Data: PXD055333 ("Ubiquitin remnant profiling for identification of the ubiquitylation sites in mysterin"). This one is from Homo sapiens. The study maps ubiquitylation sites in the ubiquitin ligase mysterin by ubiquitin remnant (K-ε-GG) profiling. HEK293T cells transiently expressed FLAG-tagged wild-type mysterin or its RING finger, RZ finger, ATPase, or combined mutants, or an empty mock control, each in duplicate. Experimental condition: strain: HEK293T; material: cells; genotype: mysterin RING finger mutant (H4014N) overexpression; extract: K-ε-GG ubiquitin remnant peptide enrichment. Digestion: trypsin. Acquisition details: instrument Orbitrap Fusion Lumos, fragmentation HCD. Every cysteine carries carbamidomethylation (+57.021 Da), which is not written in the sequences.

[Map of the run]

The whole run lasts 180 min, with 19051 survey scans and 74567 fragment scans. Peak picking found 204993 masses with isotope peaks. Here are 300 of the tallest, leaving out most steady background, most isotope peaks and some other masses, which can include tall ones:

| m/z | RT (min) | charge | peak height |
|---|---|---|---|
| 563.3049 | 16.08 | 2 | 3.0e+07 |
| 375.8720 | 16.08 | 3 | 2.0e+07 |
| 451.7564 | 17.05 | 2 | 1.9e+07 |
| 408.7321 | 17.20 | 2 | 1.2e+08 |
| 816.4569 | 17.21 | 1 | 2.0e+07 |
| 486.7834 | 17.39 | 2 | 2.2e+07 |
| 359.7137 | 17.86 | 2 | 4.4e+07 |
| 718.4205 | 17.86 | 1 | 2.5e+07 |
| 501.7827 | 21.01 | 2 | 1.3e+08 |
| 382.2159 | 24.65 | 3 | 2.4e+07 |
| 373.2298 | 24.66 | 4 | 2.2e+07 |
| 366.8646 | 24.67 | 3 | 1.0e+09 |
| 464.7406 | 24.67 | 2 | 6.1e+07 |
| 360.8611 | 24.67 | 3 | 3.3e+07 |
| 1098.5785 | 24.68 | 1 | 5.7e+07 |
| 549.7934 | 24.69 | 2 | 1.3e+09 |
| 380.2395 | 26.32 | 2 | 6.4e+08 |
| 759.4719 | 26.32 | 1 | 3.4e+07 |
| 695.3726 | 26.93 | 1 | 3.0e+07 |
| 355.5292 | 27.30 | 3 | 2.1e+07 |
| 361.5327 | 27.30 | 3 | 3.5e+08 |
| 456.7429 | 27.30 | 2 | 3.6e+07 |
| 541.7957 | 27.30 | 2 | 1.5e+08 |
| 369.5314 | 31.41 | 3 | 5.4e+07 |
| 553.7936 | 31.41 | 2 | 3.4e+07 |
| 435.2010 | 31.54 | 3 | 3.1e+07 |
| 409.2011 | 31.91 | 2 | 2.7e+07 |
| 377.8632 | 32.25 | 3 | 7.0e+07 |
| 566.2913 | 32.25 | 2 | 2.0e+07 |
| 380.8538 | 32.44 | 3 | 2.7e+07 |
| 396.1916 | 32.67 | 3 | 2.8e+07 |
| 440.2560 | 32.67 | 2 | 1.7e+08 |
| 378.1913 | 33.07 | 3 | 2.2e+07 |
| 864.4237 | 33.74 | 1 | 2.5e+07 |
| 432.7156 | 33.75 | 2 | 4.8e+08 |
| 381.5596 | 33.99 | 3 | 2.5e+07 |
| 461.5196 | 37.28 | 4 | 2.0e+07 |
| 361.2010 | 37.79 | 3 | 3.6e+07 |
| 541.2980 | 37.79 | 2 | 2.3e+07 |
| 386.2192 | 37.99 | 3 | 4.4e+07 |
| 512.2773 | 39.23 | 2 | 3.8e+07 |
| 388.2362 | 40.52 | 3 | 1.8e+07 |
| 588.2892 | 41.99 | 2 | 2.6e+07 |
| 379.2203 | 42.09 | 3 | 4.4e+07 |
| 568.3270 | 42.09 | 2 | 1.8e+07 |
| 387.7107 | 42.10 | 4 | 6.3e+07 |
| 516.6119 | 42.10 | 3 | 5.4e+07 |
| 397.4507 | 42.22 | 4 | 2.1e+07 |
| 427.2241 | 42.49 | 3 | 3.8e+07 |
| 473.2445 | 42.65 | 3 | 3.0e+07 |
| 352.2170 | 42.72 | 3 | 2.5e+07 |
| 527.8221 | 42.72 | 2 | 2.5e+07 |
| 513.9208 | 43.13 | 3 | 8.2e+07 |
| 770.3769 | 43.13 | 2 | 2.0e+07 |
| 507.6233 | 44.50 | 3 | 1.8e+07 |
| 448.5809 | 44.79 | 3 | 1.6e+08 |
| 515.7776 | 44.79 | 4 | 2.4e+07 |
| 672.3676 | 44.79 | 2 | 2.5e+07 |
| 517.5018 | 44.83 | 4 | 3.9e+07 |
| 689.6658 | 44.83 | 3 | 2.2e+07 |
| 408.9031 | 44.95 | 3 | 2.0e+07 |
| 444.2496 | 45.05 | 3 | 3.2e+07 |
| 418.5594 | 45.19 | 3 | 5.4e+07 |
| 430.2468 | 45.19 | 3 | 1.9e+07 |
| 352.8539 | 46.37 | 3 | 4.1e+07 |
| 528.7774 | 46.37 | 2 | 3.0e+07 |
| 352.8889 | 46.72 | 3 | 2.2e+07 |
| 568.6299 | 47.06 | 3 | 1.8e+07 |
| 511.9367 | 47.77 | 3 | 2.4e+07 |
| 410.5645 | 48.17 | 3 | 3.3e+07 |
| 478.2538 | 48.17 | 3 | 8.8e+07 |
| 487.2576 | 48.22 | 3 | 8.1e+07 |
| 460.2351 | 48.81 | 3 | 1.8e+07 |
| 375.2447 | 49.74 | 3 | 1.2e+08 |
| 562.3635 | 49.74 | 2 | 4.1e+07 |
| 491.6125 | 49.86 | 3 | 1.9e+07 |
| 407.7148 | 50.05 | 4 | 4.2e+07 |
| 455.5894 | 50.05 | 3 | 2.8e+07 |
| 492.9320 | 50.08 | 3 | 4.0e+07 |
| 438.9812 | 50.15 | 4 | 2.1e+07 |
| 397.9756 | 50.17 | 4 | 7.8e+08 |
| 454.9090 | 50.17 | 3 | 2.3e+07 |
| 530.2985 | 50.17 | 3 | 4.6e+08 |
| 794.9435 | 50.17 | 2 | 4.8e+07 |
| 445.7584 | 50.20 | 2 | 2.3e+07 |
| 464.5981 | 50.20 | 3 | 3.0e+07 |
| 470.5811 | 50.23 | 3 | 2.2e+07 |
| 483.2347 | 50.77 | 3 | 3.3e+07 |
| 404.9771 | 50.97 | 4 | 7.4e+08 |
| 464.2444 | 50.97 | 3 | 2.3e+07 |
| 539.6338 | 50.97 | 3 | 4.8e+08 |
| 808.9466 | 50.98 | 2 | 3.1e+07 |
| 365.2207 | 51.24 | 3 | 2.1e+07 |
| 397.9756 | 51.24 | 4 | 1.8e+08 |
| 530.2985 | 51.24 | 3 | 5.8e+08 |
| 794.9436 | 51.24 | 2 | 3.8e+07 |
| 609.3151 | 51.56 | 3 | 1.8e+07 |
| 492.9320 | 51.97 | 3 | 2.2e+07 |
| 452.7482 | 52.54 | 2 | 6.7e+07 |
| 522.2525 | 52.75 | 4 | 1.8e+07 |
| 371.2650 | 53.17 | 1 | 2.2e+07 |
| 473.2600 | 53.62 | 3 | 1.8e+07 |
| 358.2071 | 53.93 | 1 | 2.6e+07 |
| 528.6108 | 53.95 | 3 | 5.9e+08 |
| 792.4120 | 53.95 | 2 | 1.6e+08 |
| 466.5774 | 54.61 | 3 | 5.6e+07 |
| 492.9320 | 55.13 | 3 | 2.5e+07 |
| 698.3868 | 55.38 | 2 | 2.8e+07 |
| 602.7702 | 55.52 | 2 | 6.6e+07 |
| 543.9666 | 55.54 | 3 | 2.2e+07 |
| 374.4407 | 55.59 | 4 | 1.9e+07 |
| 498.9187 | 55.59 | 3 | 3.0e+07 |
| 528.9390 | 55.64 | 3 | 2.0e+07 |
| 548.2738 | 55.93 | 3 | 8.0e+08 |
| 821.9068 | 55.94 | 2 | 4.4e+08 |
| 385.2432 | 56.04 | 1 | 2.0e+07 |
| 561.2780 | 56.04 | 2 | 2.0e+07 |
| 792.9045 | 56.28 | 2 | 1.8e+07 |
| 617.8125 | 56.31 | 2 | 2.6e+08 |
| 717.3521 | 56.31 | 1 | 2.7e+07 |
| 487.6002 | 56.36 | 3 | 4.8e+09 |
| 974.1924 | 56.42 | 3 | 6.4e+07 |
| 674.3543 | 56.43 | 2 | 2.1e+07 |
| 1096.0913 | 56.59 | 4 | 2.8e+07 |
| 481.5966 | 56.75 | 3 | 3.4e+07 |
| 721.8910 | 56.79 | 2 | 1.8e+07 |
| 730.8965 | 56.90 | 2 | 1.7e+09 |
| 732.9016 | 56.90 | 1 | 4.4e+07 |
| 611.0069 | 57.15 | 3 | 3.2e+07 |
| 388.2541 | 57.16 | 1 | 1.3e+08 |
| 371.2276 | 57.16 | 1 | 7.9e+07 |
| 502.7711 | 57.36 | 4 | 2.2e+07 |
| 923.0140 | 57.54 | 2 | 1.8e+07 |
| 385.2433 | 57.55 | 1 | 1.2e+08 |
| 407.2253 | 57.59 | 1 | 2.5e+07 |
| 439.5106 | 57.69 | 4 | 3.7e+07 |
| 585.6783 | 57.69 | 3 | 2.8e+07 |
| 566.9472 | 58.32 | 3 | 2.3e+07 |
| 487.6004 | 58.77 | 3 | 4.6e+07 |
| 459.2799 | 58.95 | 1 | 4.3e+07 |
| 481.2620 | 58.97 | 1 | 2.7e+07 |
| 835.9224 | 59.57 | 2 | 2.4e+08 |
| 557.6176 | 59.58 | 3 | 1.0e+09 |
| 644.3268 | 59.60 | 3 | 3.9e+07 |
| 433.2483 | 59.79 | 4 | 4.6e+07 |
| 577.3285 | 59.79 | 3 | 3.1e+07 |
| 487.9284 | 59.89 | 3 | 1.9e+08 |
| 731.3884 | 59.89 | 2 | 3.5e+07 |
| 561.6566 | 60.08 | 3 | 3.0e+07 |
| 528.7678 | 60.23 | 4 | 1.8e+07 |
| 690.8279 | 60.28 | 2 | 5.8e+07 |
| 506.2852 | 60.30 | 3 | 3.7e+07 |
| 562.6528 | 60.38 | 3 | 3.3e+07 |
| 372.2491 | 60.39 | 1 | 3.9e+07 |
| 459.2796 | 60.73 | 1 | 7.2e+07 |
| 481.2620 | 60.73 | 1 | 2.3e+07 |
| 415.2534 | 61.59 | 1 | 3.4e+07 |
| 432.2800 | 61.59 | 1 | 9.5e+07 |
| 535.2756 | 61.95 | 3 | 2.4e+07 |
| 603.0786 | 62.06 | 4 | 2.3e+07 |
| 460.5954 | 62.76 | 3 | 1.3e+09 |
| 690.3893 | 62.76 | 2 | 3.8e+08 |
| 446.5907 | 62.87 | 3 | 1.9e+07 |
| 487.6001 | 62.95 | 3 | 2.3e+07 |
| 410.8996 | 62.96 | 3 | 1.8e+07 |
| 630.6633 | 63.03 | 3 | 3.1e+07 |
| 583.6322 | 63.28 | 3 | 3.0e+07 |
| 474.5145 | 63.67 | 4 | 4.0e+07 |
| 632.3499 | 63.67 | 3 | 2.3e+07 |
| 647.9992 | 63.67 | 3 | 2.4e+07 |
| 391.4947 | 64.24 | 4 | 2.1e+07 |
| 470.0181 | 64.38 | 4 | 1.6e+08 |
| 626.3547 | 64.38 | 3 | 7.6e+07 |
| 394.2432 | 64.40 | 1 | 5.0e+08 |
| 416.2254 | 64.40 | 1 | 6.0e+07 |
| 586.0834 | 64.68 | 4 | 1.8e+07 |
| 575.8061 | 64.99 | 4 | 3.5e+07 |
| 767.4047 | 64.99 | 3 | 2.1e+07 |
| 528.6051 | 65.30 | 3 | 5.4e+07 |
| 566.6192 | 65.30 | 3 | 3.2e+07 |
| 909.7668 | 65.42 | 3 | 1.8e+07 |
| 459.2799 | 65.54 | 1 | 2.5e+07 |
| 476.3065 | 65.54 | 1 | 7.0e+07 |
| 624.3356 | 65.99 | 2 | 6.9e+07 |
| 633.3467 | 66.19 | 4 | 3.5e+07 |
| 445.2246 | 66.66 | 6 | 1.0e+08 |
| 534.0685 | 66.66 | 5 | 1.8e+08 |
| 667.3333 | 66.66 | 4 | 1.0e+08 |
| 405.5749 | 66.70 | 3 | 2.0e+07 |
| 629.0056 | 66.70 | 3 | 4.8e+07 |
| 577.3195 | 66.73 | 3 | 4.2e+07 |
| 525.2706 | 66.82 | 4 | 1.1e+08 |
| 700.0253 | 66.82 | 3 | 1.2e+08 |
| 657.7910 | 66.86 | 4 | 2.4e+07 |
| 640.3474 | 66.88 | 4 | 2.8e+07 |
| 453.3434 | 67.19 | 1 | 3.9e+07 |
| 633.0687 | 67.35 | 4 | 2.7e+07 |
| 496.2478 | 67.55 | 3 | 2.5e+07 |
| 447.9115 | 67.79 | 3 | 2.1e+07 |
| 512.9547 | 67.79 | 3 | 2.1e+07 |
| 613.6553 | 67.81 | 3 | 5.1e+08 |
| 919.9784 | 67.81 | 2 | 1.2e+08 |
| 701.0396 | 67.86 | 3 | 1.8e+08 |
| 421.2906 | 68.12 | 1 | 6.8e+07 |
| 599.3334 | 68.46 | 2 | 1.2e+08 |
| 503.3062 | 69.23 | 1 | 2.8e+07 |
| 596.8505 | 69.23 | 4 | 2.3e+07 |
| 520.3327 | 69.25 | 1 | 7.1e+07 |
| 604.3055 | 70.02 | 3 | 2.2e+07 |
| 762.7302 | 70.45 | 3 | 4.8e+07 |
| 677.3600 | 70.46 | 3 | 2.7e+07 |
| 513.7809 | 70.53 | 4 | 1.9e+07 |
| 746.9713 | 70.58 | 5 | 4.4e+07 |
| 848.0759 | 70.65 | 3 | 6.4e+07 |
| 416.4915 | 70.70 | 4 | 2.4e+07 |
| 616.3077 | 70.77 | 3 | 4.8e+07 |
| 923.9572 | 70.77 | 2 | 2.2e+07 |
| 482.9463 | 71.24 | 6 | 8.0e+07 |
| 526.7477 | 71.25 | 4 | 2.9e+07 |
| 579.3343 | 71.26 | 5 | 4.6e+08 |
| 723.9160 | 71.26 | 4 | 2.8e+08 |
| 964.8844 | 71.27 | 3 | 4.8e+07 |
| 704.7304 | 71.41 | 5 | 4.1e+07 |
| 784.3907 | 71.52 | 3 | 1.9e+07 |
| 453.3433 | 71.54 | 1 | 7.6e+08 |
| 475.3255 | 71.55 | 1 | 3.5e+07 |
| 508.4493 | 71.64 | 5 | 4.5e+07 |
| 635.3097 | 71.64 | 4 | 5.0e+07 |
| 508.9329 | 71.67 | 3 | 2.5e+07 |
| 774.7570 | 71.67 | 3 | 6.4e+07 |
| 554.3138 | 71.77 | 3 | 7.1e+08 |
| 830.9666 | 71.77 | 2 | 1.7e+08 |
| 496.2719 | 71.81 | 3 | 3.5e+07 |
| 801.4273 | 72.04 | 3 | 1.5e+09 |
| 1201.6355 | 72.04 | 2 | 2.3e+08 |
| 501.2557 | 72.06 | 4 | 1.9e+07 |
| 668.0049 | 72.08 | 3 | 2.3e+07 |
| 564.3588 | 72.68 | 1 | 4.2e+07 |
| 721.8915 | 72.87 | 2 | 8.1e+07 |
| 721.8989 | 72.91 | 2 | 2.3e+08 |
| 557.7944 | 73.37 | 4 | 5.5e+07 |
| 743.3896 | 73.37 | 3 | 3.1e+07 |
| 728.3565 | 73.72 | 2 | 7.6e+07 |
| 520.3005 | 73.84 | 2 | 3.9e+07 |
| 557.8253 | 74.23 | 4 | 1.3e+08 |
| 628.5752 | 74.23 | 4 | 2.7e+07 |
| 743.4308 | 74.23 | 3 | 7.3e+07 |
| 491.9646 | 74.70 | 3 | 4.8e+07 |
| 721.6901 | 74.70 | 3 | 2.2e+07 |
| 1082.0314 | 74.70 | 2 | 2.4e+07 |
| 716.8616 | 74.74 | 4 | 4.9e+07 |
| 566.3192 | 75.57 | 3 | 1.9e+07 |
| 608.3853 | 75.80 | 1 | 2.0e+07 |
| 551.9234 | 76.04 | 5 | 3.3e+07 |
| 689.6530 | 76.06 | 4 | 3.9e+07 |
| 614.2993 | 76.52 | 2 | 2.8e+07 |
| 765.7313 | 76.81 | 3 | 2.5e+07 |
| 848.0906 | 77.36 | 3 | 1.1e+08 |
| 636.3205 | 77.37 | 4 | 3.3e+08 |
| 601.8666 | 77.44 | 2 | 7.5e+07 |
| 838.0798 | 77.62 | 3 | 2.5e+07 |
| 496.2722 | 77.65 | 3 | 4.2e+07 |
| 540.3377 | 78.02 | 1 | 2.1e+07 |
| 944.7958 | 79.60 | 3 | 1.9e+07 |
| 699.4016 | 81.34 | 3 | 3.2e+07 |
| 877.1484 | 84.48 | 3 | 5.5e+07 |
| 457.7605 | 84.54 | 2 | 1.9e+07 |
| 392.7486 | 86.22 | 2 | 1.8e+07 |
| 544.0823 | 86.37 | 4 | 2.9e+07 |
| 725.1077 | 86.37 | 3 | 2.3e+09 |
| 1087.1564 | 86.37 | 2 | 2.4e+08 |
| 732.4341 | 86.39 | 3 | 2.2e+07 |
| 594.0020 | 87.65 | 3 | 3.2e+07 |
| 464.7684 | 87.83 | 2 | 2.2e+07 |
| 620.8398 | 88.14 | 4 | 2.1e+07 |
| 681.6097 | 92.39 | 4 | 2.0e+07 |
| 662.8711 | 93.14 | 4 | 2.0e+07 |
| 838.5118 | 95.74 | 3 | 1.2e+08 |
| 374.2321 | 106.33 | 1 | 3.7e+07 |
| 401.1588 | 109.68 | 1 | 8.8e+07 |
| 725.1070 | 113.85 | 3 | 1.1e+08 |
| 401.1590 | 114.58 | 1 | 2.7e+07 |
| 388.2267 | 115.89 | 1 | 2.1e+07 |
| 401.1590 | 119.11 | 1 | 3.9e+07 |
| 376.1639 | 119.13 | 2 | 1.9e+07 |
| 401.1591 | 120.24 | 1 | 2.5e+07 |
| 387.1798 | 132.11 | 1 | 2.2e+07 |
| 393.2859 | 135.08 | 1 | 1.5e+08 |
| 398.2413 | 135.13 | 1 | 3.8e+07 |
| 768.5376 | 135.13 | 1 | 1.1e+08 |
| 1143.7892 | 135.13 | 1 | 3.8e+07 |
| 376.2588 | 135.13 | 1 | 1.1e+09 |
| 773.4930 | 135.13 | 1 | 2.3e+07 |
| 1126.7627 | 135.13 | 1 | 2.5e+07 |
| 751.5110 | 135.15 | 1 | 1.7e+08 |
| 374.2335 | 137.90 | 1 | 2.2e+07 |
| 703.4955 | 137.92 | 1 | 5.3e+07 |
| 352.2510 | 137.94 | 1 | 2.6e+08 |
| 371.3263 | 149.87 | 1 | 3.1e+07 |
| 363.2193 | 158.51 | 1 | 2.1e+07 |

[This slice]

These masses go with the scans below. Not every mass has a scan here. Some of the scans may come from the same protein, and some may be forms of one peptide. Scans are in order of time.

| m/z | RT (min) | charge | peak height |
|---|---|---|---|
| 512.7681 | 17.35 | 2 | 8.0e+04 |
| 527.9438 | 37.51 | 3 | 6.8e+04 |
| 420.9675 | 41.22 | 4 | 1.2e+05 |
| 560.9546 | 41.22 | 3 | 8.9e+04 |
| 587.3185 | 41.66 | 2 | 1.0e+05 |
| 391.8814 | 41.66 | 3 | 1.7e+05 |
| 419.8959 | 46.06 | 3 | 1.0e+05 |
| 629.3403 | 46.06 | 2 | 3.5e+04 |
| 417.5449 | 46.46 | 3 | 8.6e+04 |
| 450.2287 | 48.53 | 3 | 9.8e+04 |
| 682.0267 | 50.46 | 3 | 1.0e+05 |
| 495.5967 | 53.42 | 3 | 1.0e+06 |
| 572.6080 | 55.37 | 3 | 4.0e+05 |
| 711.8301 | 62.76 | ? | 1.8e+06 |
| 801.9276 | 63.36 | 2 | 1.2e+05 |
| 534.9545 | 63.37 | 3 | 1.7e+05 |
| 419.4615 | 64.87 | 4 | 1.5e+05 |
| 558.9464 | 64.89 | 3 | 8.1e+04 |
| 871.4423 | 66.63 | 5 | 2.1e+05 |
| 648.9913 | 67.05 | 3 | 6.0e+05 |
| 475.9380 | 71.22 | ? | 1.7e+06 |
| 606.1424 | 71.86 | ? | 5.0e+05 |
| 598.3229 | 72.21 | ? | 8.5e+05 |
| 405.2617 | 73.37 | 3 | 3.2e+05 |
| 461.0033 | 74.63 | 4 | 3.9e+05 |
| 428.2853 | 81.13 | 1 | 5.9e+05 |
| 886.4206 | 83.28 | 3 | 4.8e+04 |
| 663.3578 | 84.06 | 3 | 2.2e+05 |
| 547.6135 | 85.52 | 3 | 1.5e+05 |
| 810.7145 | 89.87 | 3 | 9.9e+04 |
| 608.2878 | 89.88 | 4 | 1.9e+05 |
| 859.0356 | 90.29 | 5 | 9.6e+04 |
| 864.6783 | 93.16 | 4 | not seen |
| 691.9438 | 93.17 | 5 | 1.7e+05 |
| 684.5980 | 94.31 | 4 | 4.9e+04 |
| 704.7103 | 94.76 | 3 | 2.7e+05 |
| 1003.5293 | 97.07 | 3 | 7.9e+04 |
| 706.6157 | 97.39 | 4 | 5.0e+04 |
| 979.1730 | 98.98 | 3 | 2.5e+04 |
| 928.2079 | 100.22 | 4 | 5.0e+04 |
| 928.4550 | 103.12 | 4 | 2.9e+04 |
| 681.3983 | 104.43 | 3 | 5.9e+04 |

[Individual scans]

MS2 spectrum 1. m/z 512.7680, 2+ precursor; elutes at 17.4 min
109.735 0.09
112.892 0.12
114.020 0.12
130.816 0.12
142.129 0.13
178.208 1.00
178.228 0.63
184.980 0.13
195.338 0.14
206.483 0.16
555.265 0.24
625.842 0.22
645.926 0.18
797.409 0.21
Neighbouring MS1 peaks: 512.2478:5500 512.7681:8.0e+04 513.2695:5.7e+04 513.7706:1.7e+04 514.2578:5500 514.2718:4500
Top candidate: NLK(gg)EGGHR
Estimated probability: 80%
Peak identities: y5 555.27, y6 +K(gg) 797.41

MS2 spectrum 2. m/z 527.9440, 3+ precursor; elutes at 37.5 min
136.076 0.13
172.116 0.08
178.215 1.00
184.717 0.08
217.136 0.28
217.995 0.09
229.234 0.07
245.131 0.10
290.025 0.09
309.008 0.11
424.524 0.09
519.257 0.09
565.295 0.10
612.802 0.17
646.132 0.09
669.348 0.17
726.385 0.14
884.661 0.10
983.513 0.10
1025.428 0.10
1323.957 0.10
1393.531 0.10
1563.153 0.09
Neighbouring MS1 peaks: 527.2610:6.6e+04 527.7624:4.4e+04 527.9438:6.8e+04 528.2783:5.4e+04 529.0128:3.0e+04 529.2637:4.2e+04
Top candidate: MLLTNNAK(gg)NHSPK
Estimated probability: 35%
Alternative assignments: MLLTNNAKNHSPK(gg) 20%
Peak identities (top candidate): y10²⁺ 612.80, y11²⁺ +L 669.35, b2 +ML 245.13, b8-NH3 983.51, a2 217.14

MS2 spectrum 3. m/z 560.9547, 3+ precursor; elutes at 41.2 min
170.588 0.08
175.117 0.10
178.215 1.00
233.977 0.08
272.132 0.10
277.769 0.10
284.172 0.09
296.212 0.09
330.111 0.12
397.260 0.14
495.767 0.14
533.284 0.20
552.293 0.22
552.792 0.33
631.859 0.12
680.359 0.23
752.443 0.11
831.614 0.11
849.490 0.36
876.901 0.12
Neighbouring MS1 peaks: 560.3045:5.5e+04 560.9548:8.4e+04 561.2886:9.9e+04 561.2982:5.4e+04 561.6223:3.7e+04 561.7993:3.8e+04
Top candidate: ESMAGNK(gg)PANAVLHK
Estimated probability: 90%
Peak identities: y2 +HK 284.17, y3 +L 397.26, y7 752.44, y8 +P 849.49, y11²⁺ +GNK(gg) 631.86, b3-H2O 330.11

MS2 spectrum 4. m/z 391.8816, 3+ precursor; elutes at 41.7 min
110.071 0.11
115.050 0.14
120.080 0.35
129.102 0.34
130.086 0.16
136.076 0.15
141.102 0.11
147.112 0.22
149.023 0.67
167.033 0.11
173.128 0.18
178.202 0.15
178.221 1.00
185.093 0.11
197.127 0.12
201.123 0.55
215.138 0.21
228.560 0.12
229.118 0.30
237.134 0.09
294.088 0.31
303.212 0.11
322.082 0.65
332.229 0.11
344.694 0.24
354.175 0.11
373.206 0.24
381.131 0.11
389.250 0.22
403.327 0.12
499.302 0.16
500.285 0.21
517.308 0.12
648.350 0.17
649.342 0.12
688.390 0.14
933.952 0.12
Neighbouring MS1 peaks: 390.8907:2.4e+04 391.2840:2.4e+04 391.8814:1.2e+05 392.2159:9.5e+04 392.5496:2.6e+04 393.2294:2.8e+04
Top candidate: VELSPMQK(gg)K
Estimated probability: 99%
Peak identities: y1 +K 147.11, y2 +K(gg) 389.25, y3 +Q 517.31, y4 +M 648.35, y5²⁺ +P 373.21, b2 +VE 229.12, y1-H2O 129.10, y1-NH3 130.09, y3-H2O 499.30, y3-NH3 500.29, a2 201.12

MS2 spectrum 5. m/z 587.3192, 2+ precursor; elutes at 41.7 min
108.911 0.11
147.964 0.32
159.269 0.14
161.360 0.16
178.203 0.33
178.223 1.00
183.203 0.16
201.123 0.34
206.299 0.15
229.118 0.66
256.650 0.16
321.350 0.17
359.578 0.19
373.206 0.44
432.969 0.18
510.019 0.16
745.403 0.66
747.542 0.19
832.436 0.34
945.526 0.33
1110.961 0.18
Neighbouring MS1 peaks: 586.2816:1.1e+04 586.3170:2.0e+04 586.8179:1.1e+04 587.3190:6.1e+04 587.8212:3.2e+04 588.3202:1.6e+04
Top candidate: VELSPMQK(gg)K
Estimated probability: 70%
Alternative assignments: VELSPMQKK(gg) 20%
Peak identities (top candidate): y5 745.40, y5²⁺ 373.21, y6 +S 832.44, y7 +L 945.53, b2 +VE 229.12, a2 201.12

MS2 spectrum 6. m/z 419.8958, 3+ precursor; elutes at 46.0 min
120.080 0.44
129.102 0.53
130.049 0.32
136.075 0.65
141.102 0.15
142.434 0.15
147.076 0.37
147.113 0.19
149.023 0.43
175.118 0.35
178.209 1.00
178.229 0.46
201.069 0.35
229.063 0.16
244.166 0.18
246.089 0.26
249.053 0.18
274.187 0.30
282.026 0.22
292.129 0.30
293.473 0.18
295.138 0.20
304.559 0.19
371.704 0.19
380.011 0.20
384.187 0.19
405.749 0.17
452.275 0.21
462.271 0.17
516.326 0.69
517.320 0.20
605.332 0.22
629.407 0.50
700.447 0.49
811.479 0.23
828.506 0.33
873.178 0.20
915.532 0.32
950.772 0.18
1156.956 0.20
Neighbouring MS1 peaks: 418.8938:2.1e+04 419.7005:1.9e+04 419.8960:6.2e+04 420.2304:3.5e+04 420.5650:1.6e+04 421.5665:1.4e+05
Top candidate: MNPSQALK(gg)VR
Estimated probability: 99%
Peak identities: y1 +R 175.12, y2 +V 274.19, y3 +K(gg) 516.33, y4 +L 629.41, y5 +A 700.45, y6 +Q 828.51, y7 +S 915.53, b2 +MN 246.09, y6-NH3 811.48, b2-NH3 229.06, int PSQA 384.19

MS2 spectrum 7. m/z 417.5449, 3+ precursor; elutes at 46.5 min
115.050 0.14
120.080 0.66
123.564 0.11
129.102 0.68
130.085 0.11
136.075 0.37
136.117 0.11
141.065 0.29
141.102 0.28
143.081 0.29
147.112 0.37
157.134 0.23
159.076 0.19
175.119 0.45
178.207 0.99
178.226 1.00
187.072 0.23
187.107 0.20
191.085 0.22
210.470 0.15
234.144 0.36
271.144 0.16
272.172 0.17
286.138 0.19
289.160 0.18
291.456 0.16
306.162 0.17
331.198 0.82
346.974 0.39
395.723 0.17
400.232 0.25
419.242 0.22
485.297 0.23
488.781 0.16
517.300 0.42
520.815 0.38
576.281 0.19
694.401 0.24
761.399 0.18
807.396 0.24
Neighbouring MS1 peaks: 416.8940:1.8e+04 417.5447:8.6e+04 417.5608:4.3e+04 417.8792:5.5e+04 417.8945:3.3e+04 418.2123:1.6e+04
Top candidate: ADVFK(gg)NMPSK
Estimated probability: 90%
Peak identities: y1 +K 147.11, y2 +S 234.14, y3 +P 331.20, y5 +NM 576.28, b2 +AD 187.07, b3 +V 286.14, y1-H2O 129.10, y1-NH3 130.09, a2 159.08, F immonium 120.08

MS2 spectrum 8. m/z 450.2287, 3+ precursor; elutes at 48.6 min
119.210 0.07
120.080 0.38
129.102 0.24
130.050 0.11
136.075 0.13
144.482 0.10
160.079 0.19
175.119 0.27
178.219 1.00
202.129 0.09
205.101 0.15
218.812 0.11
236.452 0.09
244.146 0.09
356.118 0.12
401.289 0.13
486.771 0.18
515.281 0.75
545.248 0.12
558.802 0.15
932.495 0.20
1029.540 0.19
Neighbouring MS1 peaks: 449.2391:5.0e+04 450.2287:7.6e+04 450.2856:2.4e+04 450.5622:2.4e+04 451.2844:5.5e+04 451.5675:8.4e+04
Top candidate: MTSPCEK(gg)LIR
Estimated probability: 99%
Peak identities: y1 +R 175.12, y3 +LI 401.29, y6 +CEK(gg) 932.50, y7 +P 1029.54, y7²⁺ 515.28, y8²⁺ +S 558.80, a2 205.10

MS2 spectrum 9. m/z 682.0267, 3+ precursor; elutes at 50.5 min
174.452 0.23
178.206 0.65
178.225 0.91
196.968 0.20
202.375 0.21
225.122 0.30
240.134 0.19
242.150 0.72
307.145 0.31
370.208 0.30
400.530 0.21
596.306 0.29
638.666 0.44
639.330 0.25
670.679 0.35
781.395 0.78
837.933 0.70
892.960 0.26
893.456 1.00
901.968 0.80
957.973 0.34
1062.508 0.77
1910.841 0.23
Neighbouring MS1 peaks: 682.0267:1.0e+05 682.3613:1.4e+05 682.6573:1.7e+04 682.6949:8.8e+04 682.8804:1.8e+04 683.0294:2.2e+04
Top candidate: LQQIK(gg)EKPSGWSQICK
Estimated probability: 80%
Alternative assignments: LQQIKEK(gg)PSGWSQICK 10%
Peak identities (top candidate): y2 +CK 307.15, y9 1062.51, y12²⁺ +K(gg)EK 781.40, y13²⁺ +I 837.93, y14²⁺ +Q 901.97, b2 +LQ 242.15, b3 +Q 370.21, y14-H2O²⁺ 892.96, y14-NH3²⁺ 893.46, b2-NH3 225.12

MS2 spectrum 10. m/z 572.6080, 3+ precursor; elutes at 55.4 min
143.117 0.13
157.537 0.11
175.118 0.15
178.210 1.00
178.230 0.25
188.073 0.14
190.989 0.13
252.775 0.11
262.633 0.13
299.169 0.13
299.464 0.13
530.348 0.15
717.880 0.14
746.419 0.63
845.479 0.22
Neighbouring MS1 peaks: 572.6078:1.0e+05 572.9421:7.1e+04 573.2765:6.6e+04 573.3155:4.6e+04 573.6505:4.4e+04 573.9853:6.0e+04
Top candidate: METQSMYVSELK(gg)R
Estimated probability: 90%
Peak identities: y1 +R 175.12, y3 +LK(gg) 530.35, y5 +SE 746.42, y6 +V 845.48

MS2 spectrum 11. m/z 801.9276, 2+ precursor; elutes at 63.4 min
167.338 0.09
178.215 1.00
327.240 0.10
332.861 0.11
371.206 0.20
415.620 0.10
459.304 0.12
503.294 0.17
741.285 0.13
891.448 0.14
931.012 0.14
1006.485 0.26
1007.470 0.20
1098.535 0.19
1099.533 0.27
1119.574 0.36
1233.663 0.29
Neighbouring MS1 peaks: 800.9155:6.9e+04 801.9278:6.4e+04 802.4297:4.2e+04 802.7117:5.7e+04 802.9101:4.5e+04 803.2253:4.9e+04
Top candidate: AGK(gg)LLDYLQENPK
Estimated probability: 90%
Peak identities: y7 891.45, y8 +D 1006.49, y9 +L 1119.57, b3 +AGK(gg) 371.21

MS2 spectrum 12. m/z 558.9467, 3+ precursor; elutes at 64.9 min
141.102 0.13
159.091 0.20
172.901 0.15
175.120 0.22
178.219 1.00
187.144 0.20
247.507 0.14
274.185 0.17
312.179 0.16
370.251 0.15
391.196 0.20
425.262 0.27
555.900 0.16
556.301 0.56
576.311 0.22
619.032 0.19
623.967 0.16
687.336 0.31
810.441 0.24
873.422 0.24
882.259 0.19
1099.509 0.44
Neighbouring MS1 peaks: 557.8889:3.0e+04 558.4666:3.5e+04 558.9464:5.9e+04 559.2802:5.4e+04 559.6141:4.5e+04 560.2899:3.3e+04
Top candidate: YGIK(gg)PEWMMIHR
Estimated probability: 99%
Peak identities: y1 +R 175.12, y2 +H 312.18, y3 +I 425.26, y4 +M 556.30, y5 +M 687.34, y6 +W 873.42, y8 +PE 1099.51, b4 576.31, W immonium 159.09

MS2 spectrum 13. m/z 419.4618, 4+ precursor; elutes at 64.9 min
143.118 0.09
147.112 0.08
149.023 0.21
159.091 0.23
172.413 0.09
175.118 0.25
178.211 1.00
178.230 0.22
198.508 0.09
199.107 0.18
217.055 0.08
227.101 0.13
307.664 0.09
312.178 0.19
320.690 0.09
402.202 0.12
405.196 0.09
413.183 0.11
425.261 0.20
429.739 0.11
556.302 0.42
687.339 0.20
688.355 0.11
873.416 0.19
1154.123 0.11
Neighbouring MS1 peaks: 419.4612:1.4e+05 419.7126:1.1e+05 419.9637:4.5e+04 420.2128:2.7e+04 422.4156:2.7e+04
The same neutral mass as scan 12, at another charge and at about the same time. The peaks in common include that scan's y1, y2, y3, y4, y5 and y6.
Top candidate: YGIK(gg)PEWMMIHR
Estimated probability: 99%
Peak identities: y1 +R 175.12, y2 +H 312.18, y3 +I 425.26, y4 +M 556.30, y5 +M 687.34, y6 +W 873.42, int PEW 413.18, W immonium 159.09

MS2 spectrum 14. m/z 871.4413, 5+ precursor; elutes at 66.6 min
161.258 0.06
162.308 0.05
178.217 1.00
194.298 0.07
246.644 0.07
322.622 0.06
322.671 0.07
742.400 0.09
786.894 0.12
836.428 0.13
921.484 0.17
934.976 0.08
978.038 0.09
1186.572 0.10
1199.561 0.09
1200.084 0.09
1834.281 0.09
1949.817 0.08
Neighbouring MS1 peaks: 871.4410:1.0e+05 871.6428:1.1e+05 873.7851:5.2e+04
Top candidate: AYLSAHLK(gg)ETEQDRPSQNNTIGLVGQTDAPEVTREELK picked at isotope +1
Estimated probability: 60%
Peak identities: y14²⁺ 786.89, y15²⁺ +V 836.43, y17²⁺ +GL 921.48, y18²⁺ +I 978.04, b20²⁺ 1199.56

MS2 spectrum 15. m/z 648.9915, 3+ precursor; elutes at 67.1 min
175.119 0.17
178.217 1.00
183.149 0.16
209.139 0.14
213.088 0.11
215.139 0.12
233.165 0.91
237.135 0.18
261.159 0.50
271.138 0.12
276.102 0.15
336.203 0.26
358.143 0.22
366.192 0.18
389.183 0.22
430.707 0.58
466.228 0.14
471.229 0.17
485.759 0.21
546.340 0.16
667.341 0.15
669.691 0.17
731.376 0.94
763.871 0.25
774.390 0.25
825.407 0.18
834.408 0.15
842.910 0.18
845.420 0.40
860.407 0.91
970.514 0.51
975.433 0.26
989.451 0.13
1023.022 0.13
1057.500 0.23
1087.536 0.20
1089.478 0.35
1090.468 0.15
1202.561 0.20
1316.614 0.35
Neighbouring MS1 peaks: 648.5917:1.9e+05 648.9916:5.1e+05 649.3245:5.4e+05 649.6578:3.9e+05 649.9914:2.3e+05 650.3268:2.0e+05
Top candidate: FLTGPLNLNDPDAK(gg)CR
Estimated probability: 99%
Peak identities: y1 +R 175.12, y6 860.41, y6²⁺ 430.71, y7 +D 975.43, y8 +N 1089.48, y9 +L 1202.56, y10 +N 1316.61, y12²⁺ +PL 763.87, y14²⁺ +TG 842.91, b2 +FL 261.16, a2 233.17, int DP 213.09, int LT 215.14, int PLNLND 667.34

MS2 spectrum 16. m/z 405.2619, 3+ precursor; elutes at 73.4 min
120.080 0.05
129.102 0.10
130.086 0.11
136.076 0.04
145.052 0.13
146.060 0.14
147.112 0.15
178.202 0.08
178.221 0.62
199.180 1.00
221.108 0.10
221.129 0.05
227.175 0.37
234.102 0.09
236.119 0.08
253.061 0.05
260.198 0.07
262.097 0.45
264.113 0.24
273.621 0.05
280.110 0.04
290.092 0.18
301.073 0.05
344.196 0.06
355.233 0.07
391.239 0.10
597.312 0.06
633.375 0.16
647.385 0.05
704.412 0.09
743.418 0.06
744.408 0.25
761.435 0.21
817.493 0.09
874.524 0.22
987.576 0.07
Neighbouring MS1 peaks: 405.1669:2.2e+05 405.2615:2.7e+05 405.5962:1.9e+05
Top candidate: LLLLQK(gg)MLK
Estimated probability: 99%
Peak identities: y1 +K 147.11, y2 +L 260.20, y3 +M 391.24, y4 +K(gg) 633.38, y5 +Q 761.44, y6 +L 874.52, b2 +LL 227.18, y1-H2O 129.10, y1-NH3 130.09, y5-NH3 744.41, a2 199.18, int LLQ 355.23

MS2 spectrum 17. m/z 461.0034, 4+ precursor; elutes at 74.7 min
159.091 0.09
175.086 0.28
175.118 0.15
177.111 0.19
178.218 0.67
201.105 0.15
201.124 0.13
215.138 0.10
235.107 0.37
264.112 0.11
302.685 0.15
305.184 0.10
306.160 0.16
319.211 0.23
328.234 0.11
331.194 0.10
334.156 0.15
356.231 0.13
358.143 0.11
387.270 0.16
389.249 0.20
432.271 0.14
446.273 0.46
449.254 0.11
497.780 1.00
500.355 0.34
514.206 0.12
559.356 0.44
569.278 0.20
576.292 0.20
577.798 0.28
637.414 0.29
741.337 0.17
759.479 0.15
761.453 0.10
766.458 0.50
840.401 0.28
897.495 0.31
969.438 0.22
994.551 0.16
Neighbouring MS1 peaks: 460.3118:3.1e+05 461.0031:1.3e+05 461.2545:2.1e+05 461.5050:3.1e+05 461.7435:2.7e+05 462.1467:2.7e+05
Top candidate: DFNHINVELSLLGK(gg)K
Estimated probability: 98%
Peak identities: y2 +K(gg)K 389.25, y3 +G 446.27, y4 +L 559.36, y6 +SL 759.48, b4 514.21, b6 +IN 741.34, b7 +V 840.40, b8 +E 969.44, a2 235.11

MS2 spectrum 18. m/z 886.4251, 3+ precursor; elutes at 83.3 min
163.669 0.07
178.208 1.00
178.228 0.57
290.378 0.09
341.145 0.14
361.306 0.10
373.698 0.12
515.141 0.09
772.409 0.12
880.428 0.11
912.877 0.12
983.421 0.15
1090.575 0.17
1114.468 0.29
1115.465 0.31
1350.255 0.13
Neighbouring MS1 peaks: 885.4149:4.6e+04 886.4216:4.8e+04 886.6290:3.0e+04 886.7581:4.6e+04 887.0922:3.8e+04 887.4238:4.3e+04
Top candidate: (ac)-MERPQPDSMPQDLSEALK(gg)EATK
Estimated probability: 55%
Peak identities: y9 1090.58, y13²⁺ 772.41, b8 983.42, b9 +M 1114.47, p-H2O³⁺ 880.43, int QPD 341.15, b9 isotope 1115.47

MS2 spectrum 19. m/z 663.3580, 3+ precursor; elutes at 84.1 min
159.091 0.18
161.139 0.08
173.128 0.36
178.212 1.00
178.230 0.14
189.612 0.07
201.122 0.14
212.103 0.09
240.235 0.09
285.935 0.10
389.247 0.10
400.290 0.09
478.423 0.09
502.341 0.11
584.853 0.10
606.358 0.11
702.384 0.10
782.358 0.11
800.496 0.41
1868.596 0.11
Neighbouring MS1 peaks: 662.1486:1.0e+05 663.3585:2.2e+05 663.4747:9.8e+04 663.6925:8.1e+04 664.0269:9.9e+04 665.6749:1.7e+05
Top candidate: SIGEWFGPNTVAQVLK(gg)K
Estimated probability: 85%
Peak identities: y2 +K(gg)K 389.25, y3 +L 502.34, y6 +AQV 800.50, y10²⁺ 606.36, b2 +SI 201.12, a2 173.13, W immonium 159.09

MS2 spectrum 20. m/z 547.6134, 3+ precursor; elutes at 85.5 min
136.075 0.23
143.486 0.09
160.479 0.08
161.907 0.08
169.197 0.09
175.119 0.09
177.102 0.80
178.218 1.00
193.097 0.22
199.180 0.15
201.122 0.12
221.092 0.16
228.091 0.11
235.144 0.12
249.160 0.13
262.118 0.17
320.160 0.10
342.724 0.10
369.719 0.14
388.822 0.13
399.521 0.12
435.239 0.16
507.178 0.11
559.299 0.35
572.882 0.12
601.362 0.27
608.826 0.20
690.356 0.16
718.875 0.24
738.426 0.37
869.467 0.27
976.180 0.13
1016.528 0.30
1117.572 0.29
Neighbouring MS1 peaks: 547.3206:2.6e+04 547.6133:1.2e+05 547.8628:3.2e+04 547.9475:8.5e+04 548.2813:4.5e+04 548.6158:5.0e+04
Top candidate: GFGYVTFMHLEALR
Estimated probability: 99%
Peak identities: y1 +R 175.12, y5 601.36, y6 +H 738.43, y6²⁺ 369.72, y7 +M 869.47, y7²⁺ 435.24, y8 +F 1016.53, y9 +T 1117.57, y9²⁺ 559.30, y10²⁺ +V 608.83, y11²⁺ +Y 690.36, y12²⁺ +G 718.88, b3 +GFG 262.12, a2 177.10, int GY-CO 193.10, int VT 201.12, int GY 221.09, int GYV 320.16, Y immonium 136.08

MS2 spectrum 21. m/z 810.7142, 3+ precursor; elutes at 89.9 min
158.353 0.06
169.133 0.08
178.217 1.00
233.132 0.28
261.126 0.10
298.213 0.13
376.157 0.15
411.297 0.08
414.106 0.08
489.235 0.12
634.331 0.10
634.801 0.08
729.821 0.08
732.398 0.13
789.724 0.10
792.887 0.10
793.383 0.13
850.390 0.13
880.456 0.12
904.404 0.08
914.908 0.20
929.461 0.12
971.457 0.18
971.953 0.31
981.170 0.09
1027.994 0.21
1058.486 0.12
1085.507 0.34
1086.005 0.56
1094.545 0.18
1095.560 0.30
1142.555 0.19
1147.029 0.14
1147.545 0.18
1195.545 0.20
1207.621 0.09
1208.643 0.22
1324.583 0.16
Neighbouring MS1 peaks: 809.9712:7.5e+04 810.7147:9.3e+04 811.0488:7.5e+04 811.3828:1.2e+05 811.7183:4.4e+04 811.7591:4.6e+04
Top candidate: M(ox)LDLLEDFLEHEGYK(gg)YER
Estimated probability: 99%
Peak identities: y6 929.46, y7 +E 1058.49, y8 +H 1195.55, y9 +E 1324.58, y11²⁺ +FL 792.89, y12²⁺ +D 850.39, y13²⁺ +E 914.91, y14²⁺ +L 971.46, y15²⁺ +L 1027.99, y16²⁺ +D 1085.51, b2 +M(ox)L 261.13, b3 +D 376.16, b4 +L 489.24, a2 233.13, y11²⁺ isotope 793.38, y14²⁺ isotope 971.95, y16²⁺ isotope 1086.01

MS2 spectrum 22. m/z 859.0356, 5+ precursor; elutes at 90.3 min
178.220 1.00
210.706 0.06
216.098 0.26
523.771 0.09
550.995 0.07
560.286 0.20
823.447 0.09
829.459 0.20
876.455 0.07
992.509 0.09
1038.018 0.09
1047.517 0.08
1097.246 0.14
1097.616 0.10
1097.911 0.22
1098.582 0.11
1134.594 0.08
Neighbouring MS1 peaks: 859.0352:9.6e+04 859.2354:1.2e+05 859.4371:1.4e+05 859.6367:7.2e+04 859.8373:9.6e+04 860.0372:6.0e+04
Top candidate: unassigned

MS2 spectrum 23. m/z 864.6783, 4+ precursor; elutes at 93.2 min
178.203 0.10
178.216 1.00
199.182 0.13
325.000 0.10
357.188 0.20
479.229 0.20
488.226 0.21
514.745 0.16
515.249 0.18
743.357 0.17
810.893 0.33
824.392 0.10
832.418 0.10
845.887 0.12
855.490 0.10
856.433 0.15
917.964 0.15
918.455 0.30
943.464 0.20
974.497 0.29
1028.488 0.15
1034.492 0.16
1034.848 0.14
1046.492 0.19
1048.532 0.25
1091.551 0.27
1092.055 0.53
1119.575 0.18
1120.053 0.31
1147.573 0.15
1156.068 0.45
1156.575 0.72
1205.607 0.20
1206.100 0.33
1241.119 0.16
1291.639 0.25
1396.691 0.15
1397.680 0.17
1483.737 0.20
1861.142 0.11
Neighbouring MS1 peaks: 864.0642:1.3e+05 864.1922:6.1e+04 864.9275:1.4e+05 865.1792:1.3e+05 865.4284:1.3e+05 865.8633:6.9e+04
Top candidate: NK(gg)MN(deam)GTLTAVESFLTIHSGPEGLSIHDGTWK
Estimated probability: 90%
Peak identities: y6 743.36, y7 +I 856.43, y8 +S 943.46, y13 1396.69, y14 +S 1483.74, y15²⁺ +H 810.89, y17²⁺ +TI 917.96, y18²⁺ +L 974.50, y20²⁺ +SF 1091.55, y21²⁺ +E 1156.07, y22²⁺ +V 1205.61, y23²⁺ +A 1241.12, y24²⁺ +T 1291.64, b2 +NK(gg) 357.19, b3 +M 488.23, b9 1046.49, b16²⁺ 918.46, y21-NH3²⁺ 1147.57, b8-H2O²⁺ 479.23, b9-H2O 1028.49, b9-H2O²⁺ 514.75, b9-H2O²⁺ isotope 515.25, y20²⁺ isotope 1092.06, y21²⁺ isotope 1156.58, y22²⁺ isotope 1206.10

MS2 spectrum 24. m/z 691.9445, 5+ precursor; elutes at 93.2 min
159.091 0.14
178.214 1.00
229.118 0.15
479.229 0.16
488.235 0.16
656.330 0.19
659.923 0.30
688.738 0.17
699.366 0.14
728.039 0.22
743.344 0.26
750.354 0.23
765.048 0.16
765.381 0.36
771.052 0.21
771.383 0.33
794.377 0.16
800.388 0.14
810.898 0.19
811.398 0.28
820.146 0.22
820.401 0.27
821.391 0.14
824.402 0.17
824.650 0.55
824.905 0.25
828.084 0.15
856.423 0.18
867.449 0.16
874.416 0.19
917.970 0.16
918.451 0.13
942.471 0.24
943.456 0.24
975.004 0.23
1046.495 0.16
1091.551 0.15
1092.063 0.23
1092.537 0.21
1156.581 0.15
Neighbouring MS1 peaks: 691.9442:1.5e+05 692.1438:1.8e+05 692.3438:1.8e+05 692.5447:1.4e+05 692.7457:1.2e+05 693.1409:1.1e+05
The same neutral mass as scan 23, at another charge and at about the same time. The peaks in common include that scan's b9, b16²⁺, y6, y7, y8, y15²⁺, y17²⁺ and y20²⁺.
Top candidate: NK(gg)MN(deam)GTLTAVESFLTIHSGPEGLSIHDGTWK
Estimated probability: 70%
Alternative assignments: N(deam)K(gg)MNGTLTAVESFLTIHSGPEGLSIHDGTWK 15%
Peak identities (top candidate): y6 743.34, y7 +I 856.42, y8 +S 943.46, y15²⁺ 810.90, y16²⁺ +I 867.45, y17²⁺ +T 917.97, y20²⁺ +SFL 1091.55, y20³⁺ 728.04, y21³⁺ +E 771.05, b3 +NK(gg)M 488.24, b7 874.42, b9 +TA 1046.50, b14²⁺ 811.40, b16²⁺ +TI 918.45, b8-H2O²⁺ 479.23, W immonium 159.09, y21³⁺ isotope 771.38

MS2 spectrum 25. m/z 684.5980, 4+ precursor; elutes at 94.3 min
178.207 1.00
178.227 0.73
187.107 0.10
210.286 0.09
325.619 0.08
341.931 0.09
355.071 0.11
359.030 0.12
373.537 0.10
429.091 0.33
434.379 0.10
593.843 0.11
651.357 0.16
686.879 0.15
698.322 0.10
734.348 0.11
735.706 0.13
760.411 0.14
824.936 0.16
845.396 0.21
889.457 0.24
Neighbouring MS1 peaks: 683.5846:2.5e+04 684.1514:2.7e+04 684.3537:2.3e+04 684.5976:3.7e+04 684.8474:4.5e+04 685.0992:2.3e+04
Top candidate: FHNLEGFLEEFADIAKEDQIKK(gg)
Estimated probability: 50%
Alternative assignments: FHNLEGFLEEFADIAKEDQIK(gg)K 35%; FHNLEGFLEEFADIAK(gg)EDQIKK 5%
Peak identities (top candidate): y9²⁺ 593.84, y10²⁺ +D 651.36, y11²⁺ +A 686.88, y12²⁺ +F 760.41, y13²⁺ +E 824.94, y14²⁺ +E 889.46, b6 698.32, b7 +F 845.40

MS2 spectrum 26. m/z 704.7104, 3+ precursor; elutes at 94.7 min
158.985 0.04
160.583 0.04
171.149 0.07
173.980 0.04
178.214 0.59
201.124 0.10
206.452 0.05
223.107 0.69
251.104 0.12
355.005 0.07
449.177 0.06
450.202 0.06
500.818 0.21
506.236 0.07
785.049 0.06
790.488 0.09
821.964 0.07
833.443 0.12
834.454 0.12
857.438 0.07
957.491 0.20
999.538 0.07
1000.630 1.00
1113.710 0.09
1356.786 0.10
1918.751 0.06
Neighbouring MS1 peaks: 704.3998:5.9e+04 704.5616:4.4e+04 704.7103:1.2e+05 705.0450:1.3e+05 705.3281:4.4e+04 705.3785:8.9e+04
Top candidate: SYSSSLMDQIPIK(gg)FLIR
Estimated probability: 90%
Peak identities: y5 790.49, y7 +PI 1000.63, y7²⁺ 500.82, y8 +I 1113.71, y10 +DQ 1356.79, b2 +SY 251.10, a2 223.11, int SL 201.12

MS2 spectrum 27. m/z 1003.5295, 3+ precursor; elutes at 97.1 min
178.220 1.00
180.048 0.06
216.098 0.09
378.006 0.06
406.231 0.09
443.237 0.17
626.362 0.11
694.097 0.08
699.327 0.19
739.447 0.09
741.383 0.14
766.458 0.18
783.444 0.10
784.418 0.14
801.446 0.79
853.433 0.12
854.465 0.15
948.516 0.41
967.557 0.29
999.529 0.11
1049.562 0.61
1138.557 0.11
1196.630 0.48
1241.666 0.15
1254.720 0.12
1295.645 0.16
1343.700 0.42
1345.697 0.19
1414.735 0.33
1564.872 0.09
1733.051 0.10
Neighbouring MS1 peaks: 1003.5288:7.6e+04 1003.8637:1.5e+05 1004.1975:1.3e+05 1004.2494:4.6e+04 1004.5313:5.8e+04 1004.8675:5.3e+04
Top candidate: IAQK(gg)ALDLPSSGEGLAFFTFPNIASATK
Estimated probability: 90%
Peak identities: y4 406.23, y8 801.45, y9 +F 948.52, y10 +T 1049.56, y11 +F 1196.63, y12 +F 1343.70, y13 +A 1414.74, b5 626.36, b6 +L 739.45, b7 +D 854.47, b8 +L 967.56, b14²⁺ 741.38, b25²⁺ 1345.70, y8-H2O 783.44, y8-NH3 784.42

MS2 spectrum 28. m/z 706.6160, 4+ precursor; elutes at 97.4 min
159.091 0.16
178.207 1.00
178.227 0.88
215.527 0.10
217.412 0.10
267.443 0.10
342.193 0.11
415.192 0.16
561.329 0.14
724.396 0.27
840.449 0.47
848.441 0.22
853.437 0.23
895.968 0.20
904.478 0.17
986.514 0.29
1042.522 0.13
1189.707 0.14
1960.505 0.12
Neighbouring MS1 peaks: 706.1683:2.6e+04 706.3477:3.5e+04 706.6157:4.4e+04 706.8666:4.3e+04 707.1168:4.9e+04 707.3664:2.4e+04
Top candidate: DGK(gg)PVIEYQEEELLDKVYSSVLR
Estimated probability: 90%
Peak identities: y5 561.33, y14²⁺ 840.45, y15²⁺ +Q 904.48, b3 +DGK(gg) 415.19, b6 +PVI 724.40, b7 +E 853.44, y15-NH3²⁺ 895.97

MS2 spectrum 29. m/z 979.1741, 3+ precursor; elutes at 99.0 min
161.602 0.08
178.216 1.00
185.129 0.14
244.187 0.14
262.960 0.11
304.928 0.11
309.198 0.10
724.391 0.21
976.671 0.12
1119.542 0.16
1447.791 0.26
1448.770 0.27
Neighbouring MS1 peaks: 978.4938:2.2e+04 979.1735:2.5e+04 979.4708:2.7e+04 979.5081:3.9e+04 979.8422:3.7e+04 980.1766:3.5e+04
Top candidate: AIVWQLLCSAQSMPIK(gg)DQYSELLK
Estimated probability: 40%
Alternative assignments: AIVWQLLCSAQSMPIKDQYSELLK(gg) 20%
Peak identities (top candidate): y11 1447.79, y11²⁺ 724.39, b2 +AI 185.13

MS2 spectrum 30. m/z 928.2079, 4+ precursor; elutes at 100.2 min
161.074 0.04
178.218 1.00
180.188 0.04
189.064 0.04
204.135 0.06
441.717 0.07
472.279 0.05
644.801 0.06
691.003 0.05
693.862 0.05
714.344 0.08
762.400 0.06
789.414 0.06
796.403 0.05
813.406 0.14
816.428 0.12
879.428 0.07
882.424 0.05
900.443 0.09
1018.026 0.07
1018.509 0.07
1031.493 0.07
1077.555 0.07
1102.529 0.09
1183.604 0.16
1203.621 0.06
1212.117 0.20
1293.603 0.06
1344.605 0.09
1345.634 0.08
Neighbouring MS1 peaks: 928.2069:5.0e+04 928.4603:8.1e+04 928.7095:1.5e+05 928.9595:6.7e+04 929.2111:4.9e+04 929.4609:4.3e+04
Top candidate: HYGIGWVSMANAGPDTNGSQFFITLTKPTWLDGK
Estimated probability: 90%
Peak identities: y2 +GK 204.14, y7 816.43, y19²⁺ 1077.56, y21²⁺ +PD 1183.60, y21³⁺ 789.41, y22²⁺ +G 1212.12, b6 714.34, b7 +V 813.41, b8 +S 900.44, b9 +M 1031.49, b10 +A 1102.53, b13 +NAG 1344.61, y18-H2O²⁺ 1018.03, y18-NH3²⁺ 1018.51, y22-NH3²⁺ 1203.62, b8-H2O 882.42, b8-H2O²⁺ 441.72

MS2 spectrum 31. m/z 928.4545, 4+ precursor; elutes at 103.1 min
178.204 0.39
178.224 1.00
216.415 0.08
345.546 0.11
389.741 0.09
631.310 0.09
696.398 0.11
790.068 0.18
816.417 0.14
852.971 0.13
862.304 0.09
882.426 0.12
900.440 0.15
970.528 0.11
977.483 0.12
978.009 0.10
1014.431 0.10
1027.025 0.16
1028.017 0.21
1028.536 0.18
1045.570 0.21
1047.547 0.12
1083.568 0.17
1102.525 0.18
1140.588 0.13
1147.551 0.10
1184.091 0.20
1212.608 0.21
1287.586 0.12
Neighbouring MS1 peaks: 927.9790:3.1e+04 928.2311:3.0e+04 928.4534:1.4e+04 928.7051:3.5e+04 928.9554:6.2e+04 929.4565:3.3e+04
Compared with scan 30, the neutral mass is about 0.99 Da heavier. The peaks in common include that scan's b8, b10 and y7. Moved by the same mass, divided by the ion's charge: that scan's y21²⁺ to 1184.09, y22²⁺ to 1212.61.
Top candidate: HYGIGWVSMANAGPDTN(deam)GSQFFITLTKPTWLDGK
Estimated probability: 55%
Peak identities: y7 816.42, y9 +TK 1045.57, y21²⁺ 1184.09, y22²⁺ +G 1212.61, b8 900.44, b10 +MA 1102.53, b12 +NA 1287.59, y9-NH3 1028.54, b8-H2O 882.43, b20-NH3²⁺ 1014.43

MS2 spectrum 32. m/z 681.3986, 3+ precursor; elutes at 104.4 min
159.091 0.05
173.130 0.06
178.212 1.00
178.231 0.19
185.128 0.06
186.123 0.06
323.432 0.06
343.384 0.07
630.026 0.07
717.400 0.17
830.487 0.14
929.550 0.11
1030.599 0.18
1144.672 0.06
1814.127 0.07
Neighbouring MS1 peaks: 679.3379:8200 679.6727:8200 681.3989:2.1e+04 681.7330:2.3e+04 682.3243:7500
Top candidate: LAVNVMGTLLTVLTQAK(gg)R
Estimated probability: 90%
Peak identities: y5 717.40, y6 +L 830.49, y7 +V 929.55, y8 +T 1030.60, b2 +LA 185.13

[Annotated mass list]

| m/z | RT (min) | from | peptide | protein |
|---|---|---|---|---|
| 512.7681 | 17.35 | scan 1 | NLK(gg)EGGHR (uncertain) | CHD4, if the peptide is right |
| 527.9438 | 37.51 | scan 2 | MLLTNNAK(gg)NHSPK (only a guess) | INTS2, if the peptide is right |
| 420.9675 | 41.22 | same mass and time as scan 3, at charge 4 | ESMAGNK(gg)PANAVLHK | CHD4 |
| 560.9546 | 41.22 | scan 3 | ESMAGNK(gg)PANAVLHK | CHD4 |
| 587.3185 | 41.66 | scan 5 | VELSPMQK(gg)K (site uncertain) | CHD4 (or a close relative) |
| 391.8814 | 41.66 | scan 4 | VELSPMQK(gg)K | CHD4 (or a close relative) |
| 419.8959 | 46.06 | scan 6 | MNPSQALK(gg)VR | INTS2 |
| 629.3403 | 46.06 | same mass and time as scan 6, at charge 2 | MNPSQALK(gg)VR | INTS2 |
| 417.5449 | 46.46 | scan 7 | ADVFK(gg)NMPSK | CHD4 |
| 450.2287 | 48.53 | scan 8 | MTSPCEK(gg)LIR | EVI5 |
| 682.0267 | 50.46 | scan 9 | LQQIK(gg)EKPSGWSQICK (site uncertain) | INTS2 |
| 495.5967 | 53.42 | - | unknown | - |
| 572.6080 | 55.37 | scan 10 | METQSMYVSELK(gg)R | TRAF6 |
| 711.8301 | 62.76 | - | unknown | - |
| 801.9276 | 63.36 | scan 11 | AGK(gg)LLDYLQENPK | BCL10 |
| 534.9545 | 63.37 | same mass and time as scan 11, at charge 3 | AGK(gg)LLDYLQENPK | BCL10 |
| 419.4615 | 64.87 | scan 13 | YGIK(gg)PEWMMIHR | CHD4 (or a close relative) |
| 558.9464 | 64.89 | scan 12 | YGIK(gg)PEWMMIHR | CHD4 (or a close relative) |
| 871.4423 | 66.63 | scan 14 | AYLSAHLK(gg)ETEQDRPSQNNTIGLVGQTDAPEVTREELK picked at isotope +1 (uncertain) | INTS2, if the peptide is right |
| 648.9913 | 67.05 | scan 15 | FLTGPLNLNDPDAK(gg)CR | CCZ1 |
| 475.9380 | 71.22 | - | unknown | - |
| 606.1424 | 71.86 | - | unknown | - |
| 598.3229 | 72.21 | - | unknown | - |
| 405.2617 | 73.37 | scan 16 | LLLLQK(gg)MLK | CHD4 |
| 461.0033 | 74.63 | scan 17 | DFNHINVELSLLGK(gg)K | RPL9 |
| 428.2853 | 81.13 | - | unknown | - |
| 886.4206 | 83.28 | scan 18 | (ac)-MERPQPDSMPQDLSEALK(gg)EATK (uncertain) | HMOX1, if the peptide is right |
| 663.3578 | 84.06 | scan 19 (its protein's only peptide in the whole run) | SIGEWFGPNTVAQVLK(gg)K | ATG4A (rests on one peptide) |
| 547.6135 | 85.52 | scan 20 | GFGYVTFMHLEALR | TRAF6 |
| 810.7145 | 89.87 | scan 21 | M(ox)LDLLEDFLEHEGYK(gg)YER | CHD4 |
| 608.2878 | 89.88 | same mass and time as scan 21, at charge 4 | M(ox)LDLLEDFLEHEGYK(gg)YER | CHD4 |
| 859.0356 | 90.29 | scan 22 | unknown | - |
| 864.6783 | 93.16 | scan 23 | NK(gg)MN(deam)GTLTAVESFLTIHSGPEGLSIHDGTWK | SCCPDH |
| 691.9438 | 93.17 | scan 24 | NK(gg)MN(deam)GTLTAVESFLTIHSGPEGLSIHDGTWK (uncertain) | SCCPDH, if the peptide is right |
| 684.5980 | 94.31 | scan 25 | FHNLEGFLEEFADIAKEDQIKK(gg) (site uncertain) | CHD4 |
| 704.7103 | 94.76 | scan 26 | SYSSSLMDQIPIK(gg)FLIR | INTS2 |
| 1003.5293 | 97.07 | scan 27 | IAQK(gg)ALDLPSSGEGLAFFTFPNIASATK | HMOX1 |
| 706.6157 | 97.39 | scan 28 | DGK(gg)PVIEYQEEELLDKVYSSVLR | CCZ1 |
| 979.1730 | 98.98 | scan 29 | AIVWQLLCSAQSMPIK(gg)DQYSELLK (only a guess) | EVI5, if the peptide is right |
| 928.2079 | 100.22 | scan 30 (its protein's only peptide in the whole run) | HYGIGWVSMANAGPDTNGSQFFITLTKPTWLDGK | PPIC (rests on one peptide) |
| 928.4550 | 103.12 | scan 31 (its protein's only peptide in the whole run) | HYGIGWVSMANAGPDTN(deam)GSQFFITLTKPTWLDGK (uncertain) | PPIC, if the peptide is right (rests on one peptide) |
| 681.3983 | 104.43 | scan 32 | LAVNVMGTLLTVLTQAK(gg)R | INTS2 |

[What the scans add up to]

- Scans 3, 4, 5, 7, 12, 13, 16, 21 and 25: 7 peptides of Chromodomain-helicase-DNA-binding protein 4 (CHD4, Q14839). These scans cover residues 615-626, 924-945, 960-969, 976-984, 1052-1060, 1078-1095 and 1838-1852 of its 1912 residues. 2 of the peptides could also come from a close relative. Scan 1 may belong here too.
- Scans 6, 9, 26 and 32: 4 peptides of Integrator complex subunit 2 (INTS2, Q9H0H0). These scans cover residues 256-265, 678-694, 1079-1096 and 1150-1165 of its 1204 residues. Scans 2 and 14 may belong here too.
- Scans 10 and 20: 2 peptides of TNF receptor-associated factor 6 (TRAF6, Q9Y4K3). These scans cover residues 320-332 and 470-483 of its 522 residues.
- Scans 15 and 28: 2 peptides of Vacuolar fusion protein CCZ1 homolog (CCZ1, P86791). These scans cover residues 117-139 and 282-297 of its 482 residues.